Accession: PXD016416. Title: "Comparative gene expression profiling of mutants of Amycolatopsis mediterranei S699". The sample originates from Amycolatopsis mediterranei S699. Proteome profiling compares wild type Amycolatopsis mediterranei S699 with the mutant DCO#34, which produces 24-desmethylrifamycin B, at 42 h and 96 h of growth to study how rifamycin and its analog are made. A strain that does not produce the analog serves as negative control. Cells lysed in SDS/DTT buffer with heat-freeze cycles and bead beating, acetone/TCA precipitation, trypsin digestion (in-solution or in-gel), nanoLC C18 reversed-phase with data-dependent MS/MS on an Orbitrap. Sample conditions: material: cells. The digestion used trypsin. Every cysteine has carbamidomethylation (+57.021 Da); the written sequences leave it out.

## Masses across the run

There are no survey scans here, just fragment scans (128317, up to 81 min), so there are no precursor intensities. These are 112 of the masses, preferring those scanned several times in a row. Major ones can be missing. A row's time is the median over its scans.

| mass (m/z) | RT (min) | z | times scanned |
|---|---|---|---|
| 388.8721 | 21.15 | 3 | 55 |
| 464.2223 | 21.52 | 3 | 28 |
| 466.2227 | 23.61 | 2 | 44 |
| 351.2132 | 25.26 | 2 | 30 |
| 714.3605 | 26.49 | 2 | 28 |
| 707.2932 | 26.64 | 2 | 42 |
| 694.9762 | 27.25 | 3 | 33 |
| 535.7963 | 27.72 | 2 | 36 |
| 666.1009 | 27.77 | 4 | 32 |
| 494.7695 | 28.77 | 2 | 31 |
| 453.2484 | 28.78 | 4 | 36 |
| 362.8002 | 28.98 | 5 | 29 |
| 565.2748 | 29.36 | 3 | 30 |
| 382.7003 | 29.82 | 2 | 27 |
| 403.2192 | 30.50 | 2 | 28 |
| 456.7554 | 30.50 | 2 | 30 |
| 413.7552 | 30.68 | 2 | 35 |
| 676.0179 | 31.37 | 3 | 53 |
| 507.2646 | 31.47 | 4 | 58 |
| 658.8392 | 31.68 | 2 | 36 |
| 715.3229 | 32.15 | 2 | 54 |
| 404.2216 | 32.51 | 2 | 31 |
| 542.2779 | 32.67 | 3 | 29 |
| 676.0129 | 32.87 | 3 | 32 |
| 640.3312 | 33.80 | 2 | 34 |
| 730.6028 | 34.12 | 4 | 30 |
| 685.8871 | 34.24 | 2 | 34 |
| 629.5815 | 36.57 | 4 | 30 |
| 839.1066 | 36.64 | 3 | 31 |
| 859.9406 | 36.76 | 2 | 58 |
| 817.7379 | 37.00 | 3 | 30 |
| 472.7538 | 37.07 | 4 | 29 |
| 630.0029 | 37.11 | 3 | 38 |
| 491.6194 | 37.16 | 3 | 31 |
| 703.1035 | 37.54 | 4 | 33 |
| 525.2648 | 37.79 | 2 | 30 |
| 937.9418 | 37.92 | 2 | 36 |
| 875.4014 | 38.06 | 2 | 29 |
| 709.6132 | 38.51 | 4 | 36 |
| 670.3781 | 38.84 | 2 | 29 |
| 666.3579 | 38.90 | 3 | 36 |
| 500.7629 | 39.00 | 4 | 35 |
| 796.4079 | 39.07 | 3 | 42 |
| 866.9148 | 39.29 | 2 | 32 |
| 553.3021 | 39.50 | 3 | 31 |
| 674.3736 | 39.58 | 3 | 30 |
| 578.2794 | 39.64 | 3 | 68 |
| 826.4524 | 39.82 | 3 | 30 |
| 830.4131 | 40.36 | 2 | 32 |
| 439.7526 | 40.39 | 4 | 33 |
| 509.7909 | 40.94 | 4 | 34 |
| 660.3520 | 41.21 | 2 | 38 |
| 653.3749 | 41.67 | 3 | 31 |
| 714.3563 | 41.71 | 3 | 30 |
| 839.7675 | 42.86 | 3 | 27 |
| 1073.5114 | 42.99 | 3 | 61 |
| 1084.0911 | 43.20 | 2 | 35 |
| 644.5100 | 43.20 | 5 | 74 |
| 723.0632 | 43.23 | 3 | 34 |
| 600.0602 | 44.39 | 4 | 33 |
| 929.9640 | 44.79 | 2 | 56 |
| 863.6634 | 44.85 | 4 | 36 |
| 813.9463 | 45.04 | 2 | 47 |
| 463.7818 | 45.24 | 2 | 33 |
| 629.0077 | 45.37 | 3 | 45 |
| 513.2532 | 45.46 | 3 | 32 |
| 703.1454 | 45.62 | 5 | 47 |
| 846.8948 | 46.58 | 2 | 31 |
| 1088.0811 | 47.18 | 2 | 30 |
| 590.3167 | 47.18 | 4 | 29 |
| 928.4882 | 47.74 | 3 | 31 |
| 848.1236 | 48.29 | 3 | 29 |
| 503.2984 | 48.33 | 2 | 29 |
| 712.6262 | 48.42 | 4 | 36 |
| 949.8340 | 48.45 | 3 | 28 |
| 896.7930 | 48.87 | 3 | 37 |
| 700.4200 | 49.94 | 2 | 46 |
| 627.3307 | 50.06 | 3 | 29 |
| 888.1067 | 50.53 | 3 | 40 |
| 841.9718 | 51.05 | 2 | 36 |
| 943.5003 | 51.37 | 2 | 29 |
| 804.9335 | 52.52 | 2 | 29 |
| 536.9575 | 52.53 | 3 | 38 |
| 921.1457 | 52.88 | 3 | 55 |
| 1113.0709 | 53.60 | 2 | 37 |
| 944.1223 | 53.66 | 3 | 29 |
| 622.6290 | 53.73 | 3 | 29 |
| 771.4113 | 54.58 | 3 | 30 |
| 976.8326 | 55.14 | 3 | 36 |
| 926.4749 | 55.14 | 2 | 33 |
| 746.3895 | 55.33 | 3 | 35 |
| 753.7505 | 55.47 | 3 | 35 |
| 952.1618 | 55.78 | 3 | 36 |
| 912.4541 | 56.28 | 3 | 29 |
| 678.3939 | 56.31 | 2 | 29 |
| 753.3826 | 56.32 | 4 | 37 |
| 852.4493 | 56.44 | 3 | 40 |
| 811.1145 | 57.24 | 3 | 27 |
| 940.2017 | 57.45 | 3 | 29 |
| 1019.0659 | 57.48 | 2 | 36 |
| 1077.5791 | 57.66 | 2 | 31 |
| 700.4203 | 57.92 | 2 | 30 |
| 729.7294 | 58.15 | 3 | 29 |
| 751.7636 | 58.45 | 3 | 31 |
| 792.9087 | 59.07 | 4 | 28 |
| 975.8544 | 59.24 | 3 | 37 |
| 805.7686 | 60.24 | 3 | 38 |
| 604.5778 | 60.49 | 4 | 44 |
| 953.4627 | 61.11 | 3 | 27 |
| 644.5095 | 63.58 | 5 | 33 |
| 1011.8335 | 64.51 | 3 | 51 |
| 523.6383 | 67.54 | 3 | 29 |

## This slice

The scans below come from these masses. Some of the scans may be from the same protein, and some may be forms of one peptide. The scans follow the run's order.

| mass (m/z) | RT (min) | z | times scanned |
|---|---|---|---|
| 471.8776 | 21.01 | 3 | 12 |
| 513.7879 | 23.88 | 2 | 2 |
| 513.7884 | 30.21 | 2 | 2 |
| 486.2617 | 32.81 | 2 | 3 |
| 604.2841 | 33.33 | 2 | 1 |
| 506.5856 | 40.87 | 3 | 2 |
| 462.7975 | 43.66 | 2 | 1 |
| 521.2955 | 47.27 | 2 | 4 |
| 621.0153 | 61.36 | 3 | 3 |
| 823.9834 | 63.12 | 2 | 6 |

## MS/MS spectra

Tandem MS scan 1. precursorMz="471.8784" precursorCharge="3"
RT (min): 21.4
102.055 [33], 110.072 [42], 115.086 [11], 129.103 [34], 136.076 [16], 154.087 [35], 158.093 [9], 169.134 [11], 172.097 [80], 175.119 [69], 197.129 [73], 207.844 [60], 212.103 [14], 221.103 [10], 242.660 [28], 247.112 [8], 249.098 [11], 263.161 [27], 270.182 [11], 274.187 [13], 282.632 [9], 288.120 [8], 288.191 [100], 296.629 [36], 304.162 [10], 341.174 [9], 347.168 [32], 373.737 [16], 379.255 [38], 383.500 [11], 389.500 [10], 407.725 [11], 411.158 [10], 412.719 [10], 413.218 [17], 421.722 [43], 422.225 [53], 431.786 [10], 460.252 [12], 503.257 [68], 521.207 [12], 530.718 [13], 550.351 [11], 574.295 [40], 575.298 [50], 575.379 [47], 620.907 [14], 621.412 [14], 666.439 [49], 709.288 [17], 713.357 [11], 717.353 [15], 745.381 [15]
Assigned peaks: no assignments
Hits: no reliable match

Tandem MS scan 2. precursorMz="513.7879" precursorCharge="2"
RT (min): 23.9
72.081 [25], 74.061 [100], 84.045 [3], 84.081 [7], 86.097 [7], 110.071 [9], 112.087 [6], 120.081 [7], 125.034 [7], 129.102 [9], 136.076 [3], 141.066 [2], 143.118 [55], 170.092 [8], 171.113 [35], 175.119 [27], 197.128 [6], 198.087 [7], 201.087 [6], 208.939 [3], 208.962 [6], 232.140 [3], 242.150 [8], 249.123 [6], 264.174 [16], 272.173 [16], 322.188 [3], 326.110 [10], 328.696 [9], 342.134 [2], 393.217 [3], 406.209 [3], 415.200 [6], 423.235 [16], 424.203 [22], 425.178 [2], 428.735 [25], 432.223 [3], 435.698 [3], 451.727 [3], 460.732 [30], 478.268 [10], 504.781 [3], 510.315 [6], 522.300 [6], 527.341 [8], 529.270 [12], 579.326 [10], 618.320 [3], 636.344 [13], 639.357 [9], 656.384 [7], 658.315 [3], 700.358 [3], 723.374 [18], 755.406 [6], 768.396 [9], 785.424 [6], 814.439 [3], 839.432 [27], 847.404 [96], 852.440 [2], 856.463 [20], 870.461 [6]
Assigned peaks: 175.119 is y1, 272.173 is y2, 527.341 is y4, 264.174 is y4^2, 656.384 is y5, 328.696 is y5^2, 785.424 is y6, 393.217 is y6^2, 856.463 is y7, 428.735 is y7^2, 478.268 is y8^2, 171.113 is b2, 242.150 is b3, 755.406 is b7, 510.315 is y4-17, 639.357 is y5-17, 768.396 is y6-17, 839.432 is y7-17, 143.118 is a2, 504.781 is precursor-18^2, 201.087 is internal-AE, 72.081 is imm. V, 84.045 is imm. E-18, 112.087 is imm. R-17
Hits:
* AVAEEVRPR (secure)
From: 3-dehydroquinate dehydratase (aroQ, A0A9R0NR94)

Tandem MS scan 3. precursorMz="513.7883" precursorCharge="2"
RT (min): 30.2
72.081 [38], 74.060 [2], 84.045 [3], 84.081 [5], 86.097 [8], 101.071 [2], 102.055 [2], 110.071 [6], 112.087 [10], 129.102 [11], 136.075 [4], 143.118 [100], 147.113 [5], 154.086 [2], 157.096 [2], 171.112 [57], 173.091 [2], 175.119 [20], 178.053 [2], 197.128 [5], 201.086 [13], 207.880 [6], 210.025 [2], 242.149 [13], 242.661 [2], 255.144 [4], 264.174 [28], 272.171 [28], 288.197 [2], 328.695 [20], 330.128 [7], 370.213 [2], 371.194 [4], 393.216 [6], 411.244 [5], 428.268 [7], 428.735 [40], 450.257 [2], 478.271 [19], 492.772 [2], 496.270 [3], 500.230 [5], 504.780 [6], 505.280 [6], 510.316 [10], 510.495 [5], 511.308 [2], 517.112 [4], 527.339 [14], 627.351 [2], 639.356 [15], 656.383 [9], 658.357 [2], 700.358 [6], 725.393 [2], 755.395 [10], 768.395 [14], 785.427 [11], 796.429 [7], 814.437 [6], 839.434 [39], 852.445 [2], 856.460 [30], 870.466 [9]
The same precursor as scan 2, but 6 min later. The peaks in common include that scan's y4^2, y5, y5^2, y6, y6^2, y7, y7^2 and y8^2.
Assigned peaks: 175.119 is y1, 272.171 is y2, 428.268 is y3, 527.339 is y4, 264.174 is y4^2, 656.383 is y5, 328.695 is y5^2, 785.427 is y6, 393.216 is y6^2, 856.460 is y7, 428.735 is y7^2, 478.271 is y8^2, 171.112 is b2, 242.149 is b3, 371.194 is b4, 500.230 is b5, 755.395 is b7, 255.144 is y2-17, 411.244 is y3-17, 510.316 is y4-17, 639.356 is y5-17, 768.395 is y6-17, 839.434 is y7-17, 143.118 is a2, 504.780 is precursor-18^2, 173.091 is internal-AE-28, 201.086 is internal-AE, 330.128 is internal-AEE, 72.081 is imm. V, 84.045 is imm. E-18, 102.055 is imm. E, 112.087 is imm. R-17, 505.280 is precursor-18^2+i
Hits:
* AVAEEVRPR (secure)
From: 3-dehydroquinate dehydratase (aroQ, A0A9R0NR94)

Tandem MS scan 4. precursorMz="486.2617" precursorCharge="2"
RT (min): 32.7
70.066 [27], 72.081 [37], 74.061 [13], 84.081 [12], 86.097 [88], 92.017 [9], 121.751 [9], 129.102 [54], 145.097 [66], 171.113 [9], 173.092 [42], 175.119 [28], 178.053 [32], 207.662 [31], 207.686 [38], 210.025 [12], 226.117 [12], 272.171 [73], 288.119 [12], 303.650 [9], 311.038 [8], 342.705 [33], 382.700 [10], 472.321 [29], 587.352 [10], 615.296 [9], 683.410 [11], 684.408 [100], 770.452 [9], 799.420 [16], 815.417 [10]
Assigned peaks: 175.119 is y1, 472.321 is y4, 587.352 is y5, 684.408 is y6, 342.705 is y6^2, 173.092 is b2, 288.119 is b3, 74.061 is a1, 145.097 is a2, 70.066 is imm. P, 86.097 is imm. L/I
Hits:
* TADPDLALR (secure)
From: Bifunctional glutamine synthetase adenylyltransferase/adenylyl-removing enzyme (glnE, A0A9R0NSC0)

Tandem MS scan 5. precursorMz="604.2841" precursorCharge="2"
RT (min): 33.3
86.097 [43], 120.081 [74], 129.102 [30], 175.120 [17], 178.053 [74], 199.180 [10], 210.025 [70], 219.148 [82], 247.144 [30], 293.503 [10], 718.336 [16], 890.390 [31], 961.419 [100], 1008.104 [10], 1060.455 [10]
Assigned peaks: 175.120 is y1, 718.336 is y6, 890.390 is y8, 961.419 is y9, 247.144 is b2, 219.148 is a2, 86.097 is imm. L/I, 120.081 is imm. F
Hits:
* FVAGDDELGER (probable)
From: Bifunctional glutamine synthetase adenylyltransferase/adenylyl-removing enzyme (glnE, A0A9R0NSC0)

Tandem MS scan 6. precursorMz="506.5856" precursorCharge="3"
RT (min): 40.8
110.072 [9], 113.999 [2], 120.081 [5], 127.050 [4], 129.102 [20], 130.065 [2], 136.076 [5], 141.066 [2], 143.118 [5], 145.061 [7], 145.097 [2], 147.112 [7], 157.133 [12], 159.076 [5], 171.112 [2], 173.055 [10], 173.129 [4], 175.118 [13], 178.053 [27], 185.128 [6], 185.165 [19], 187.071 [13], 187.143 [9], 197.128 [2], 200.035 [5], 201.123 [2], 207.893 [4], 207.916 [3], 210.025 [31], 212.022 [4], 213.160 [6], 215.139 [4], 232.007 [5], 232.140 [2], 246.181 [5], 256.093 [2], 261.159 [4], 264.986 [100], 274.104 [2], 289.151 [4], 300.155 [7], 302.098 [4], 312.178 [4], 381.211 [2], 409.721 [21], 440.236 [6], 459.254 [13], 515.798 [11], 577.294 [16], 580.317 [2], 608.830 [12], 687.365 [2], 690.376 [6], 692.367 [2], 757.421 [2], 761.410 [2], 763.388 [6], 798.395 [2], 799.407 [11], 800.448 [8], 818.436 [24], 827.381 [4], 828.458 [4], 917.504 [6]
Assigned peaks: 175.118 is y1, 312.178 is y2, 440.236 is y3, 577.294 is y4, 289.151 is y4^2, 690.376 is y5, 761.410 is y6, 381.211 is y6^2, 818.436 is y7, 409.721 is y7^2, 917.504 is y8, 459.254 is y8^2, 515.798 is y9^2, 580.317 is y10^2, 608.830 is y11^2, 173.055 is b2, 302.098 is b3, 145.061 is a2, 274.104 is a3, 300.155 is internal-GEL, 110.072 is imm. H
Hits:
* DGEGELVGAIHQHR (secure)
From: 3-dehydroquinate dehydratase (aroQ, A0A9R0NR94)

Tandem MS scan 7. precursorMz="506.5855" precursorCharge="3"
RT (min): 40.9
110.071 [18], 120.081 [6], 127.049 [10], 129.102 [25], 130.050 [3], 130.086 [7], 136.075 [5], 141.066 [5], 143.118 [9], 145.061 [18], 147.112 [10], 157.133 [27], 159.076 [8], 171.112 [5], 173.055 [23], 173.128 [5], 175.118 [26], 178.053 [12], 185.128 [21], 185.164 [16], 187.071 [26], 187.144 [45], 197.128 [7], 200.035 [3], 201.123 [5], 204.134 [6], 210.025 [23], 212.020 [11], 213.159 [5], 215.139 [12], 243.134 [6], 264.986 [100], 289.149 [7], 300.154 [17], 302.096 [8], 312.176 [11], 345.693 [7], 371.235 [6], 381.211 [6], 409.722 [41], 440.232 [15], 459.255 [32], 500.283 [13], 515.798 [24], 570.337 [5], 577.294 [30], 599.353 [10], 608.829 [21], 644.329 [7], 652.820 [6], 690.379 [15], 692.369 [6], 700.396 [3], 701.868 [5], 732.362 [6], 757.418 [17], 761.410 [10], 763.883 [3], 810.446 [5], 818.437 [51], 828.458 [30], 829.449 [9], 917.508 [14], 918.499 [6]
The same precursor as scan 6 and at about the same time. Recurring here: scan 6's y6, y6^2, y7, y7^2, y8, y8^2, y9^2 and y11^2.
Assigned peaks: 175.118 is y1, 312.176 is y2, 440.232 is y3, 577.294 is y4, 289.149 is y4^2, 690.379 is y5, 345.693 is y5^2, 761.410 is y6, 381.211 is y6^2, 818.437 is y7, 409.722 is y7^2, 917.508 is y8, 459.255 is y8^2, 515.798 is y9^2, 608.829 is y11^2, 701.868 is y13^2, 173.055 is b2, 302.096 is b3, 145.061 is a2, 300.154 is internal-GEL, 110.071 is imm. H
Hits:
* DGEGELVGAIHQHR (secure)
From: 3-dehydroquinate dehydratase (aroQ, A0A9R0NR94)

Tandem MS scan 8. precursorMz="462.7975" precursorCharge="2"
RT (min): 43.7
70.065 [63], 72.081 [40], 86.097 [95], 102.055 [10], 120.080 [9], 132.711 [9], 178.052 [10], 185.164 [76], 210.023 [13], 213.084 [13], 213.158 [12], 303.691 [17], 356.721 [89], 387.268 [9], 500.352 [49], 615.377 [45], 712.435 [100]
Assigned peaks: 387.268 is y3, 500.352 is y4, 615.377 is y5, 712.435 is y6, 356.721 is y6^2, 213.158 is b2, 185.164 is a2, 213.084 is internal-PD, 70.065 is imm. P, 72.081 is imm. V, 86.097 is imm. L/I
Hits:
* LVPDLLVR (secure)
From: Bifunctional glutamine synthetase adenylyltransferase/adenylyl-removing enzyme (glnE, A0A9R0NSC0)

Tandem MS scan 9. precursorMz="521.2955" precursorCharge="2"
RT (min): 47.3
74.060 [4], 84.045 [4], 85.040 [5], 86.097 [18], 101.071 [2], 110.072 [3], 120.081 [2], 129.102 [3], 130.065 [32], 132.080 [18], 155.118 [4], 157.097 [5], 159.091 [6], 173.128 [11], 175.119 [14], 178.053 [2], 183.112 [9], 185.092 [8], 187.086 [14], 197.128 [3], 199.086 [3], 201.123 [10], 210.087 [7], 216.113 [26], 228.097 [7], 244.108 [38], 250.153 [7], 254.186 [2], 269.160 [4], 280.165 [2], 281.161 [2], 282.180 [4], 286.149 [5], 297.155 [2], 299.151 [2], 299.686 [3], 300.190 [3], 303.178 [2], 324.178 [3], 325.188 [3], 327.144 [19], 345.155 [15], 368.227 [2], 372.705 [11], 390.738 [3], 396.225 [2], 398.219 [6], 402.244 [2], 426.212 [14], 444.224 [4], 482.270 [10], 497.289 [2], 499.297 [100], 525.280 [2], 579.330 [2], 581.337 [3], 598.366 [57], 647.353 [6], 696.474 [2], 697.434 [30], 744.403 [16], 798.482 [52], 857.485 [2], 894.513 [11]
Assigned peaks: 175.119 is y1, 303.178 is y2, 402.244 is y3, 499.297 is y4, 250.153 is y4^2, 598.366 is y5, 299.686 is y5^2, 697.434 is y6, 798.482 is y7, 244.108 is b2, 345.155 is b3, 444.224 is b4, 286.149 is y2-17, 482.270 is y4-17, 581.337 is y5-17, 390.738 is y7-18^2, 327.144 is b3-18, 426.212 is b4-18, 525.280 is b5-18, 216.113 is a2, 173.128 is internal-TV-28, 183.112 is internal-TV-18, 197.128 is internal-VP, 201.123 is internal-TV, 282.180 is internal-TVV-18, 300.190 is internal-TVV, 325.188 is internal-PVQ, 74.060 is imm. T, 84.045 is imm. Q-17, 101.071 is imm. Q, 159.091 is imm. W
Hits:
* GWTVVPVQR (secure)
From: 3-dehydroquinate dehydratase (aroQ, A0A9R0NR94)

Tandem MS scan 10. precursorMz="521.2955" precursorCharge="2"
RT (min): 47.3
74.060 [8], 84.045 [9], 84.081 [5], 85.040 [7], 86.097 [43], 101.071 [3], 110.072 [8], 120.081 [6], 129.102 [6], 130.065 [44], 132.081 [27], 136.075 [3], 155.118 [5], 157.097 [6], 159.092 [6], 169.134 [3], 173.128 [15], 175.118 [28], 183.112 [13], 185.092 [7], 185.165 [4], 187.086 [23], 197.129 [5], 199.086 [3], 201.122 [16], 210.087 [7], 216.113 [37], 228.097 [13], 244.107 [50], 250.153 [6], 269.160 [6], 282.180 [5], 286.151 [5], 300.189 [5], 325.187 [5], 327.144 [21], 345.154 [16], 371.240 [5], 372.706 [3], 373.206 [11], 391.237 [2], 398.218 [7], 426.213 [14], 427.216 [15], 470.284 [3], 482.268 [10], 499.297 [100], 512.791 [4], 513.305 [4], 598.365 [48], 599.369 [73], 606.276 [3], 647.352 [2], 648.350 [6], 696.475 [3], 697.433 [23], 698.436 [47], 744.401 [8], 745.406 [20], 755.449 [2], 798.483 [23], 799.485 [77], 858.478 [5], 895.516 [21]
Same precursor as scan 9 and at about the same time. Recurring here: scan 9's b2, b3, y1, y4, y4^2, y5, y6 and y7.
Assigned peaks: 175.118 is y1, 499.297 is y4, 250.153 is y4^2, 598.365 is y5, 697.433 is y6, 798.483 is y7, 244.107 is b2, 345.154 is b3, 286.151 is y2-17, 482.268 is y4-17, 327.144 is b3-18, 426.213 is b4-18, 216.113 is a2, 282.180 is internal-TVV-18, 300.189 is internal-TVV, 325.187 is internal-PVQ, 74.060 is imm. T, 84.045 is imm. Q-17, 101.071 is imm. Q, 159.092 is imm. W
Hits:
* GWTVVPVQR (secure)
From: 3-dehydroquinate dehydratase (aroQ, A0A9R0NR94)

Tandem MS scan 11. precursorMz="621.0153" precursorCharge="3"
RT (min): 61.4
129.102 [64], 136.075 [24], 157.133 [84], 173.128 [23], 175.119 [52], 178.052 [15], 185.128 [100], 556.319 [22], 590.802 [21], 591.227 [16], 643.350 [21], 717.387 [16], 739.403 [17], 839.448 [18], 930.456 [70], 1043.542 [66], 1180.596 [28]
Assigned peaks: 175.119 is y1, 556.319 is y5, 643.350 is y6, 930.456 is y9, 1043.542 is y10, 1180.596 is y11, 590.802 is y11^2, 739.403 is y14^2, 185.128 is b2, 157.133 is a2
Hits:
* LAAQALLHLSAESPNGLR (probable)
From: 3-dehydroquinate dehydratase (aroQ, A0A9R0NR94)

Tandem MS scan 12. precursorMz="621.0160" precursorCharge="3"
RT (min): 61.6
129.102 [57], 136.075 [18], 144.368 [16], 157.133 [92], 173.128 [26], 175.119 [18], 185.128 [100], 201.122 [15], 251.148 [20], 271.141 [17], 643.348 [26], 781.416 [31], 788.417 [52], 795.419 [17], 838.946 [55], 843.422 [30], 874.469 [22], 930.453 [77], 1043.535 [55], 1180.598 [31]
The same precursor as scan 11 and at about the same time. The peaks in common include that scan's b2, y1, y6, y9, y10 and y11.
Assigned peaks: 175.119 is y1, 643.348 is y6, 843.422 is y8, 930.453 is y9, 1043.535 is y10, 1180.598 is y11, 838.946 is y16^2, 874.469 is y17^2, 185.128 is b2, 157.133 is a2, 173.128 is internal-LS-28, 201.122 is internal-LS, 251.148 is internal-LH
Hits:
* LAAQALLHLSAESPNGLR (probable)
From: 3-dehydroquinate dehydratase (aroQ, A0A9R0NR94)

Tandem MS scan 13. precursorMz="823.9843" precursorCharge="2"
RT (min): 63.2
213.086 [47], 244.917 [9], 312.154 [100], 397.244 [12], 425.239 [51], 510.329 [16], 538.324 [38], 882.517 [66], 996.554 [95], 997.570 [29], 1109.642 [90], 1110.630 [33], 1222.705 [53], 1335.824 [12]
Assigned peaks: 882.517 is y9, 996.554 is y10, 1109.642 is y11, 1222.705 is y12, 1335.824 is y13, 213.086 is b2, 312.154 is b3, 425.239 is b4, 538.324 is b5, 397.244 is a4, 510.329 is a5
Hits:
* PDVLLLNGPNLGVLGR (probable)
From: 3-dehydroquinate dehydratase (aroQ, A0A9R0NR94)

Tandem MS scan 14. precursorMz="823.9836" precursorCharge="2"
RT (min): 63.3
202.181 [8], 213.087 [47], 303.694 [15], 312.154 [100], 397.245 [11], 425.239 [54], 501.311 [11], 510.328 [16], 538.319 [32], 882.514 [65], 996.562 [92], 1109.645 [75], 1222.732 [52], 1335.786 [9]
Same precursor as scan 13 and at about the same time. Recurring here: that scan's b2, b3, b4, b5, y9, y10, y11 and y12.
Assigned peaks: 501.311 is y5, 882.514 is y9, 996.562 is y10, 1109.645 is y11, 1222.732 is y12, 1335.786 is y13, 213.087 is b2, 312.154 is b3, 425.239 is b4, 538.319 is b5, 397.245 is a4, 510.328 is a5
Hits:
* PDVLLLNGPNLGVLGR (probable)
From: 3-dehydroquinate dehydratase (aroQ, A0A9R0NR94)

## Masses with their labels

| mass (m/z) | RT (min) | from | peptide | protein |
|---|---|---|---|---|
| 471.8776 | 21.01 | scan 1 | unlabelled | - |
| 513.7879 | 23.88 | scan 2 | AVAEEVRPR | aroQ |
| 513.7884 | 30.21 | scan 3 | AVAEEVRPR | aroQ |
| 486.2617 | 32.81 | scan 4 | TADPDLALR | glnE |
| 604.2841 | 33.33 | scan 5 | FVAGDDELGER | glnE |
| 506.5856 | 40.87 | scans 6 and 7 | DGEGELVGAIHQHR | aroQ |
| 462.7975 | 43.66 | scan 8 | LVPDLLVR | glnE |
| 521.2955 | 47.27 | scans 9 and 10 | GWTVVPVQR | aroQ |
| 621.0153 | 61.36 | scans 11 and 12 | LAAQALLHLSAESPNGLR | aroQ |
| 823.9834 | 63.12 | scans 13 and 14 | PDVLLLNGPNLGVLGR | aroQ |

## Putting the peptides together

- Scans 2, 3, 6, 7, 9, 10, 11, 12, 13 and 14: 5 peptides of 3-dehydroquinate dehydratase (aroQ, A0A9R0NR94). These scans cover residues 2-17, 34-65 and 134-151 of its 151 residues.
- Scans 4, 5 and 8: 3 peptides of Bifunctional glutamine synthetase adenylyltransferase/adenylyl-removing enzyme (glnE, A0A9R0NSC0). These scans cover residues 50-58, 598-605 and 810-820 of its 991 residues.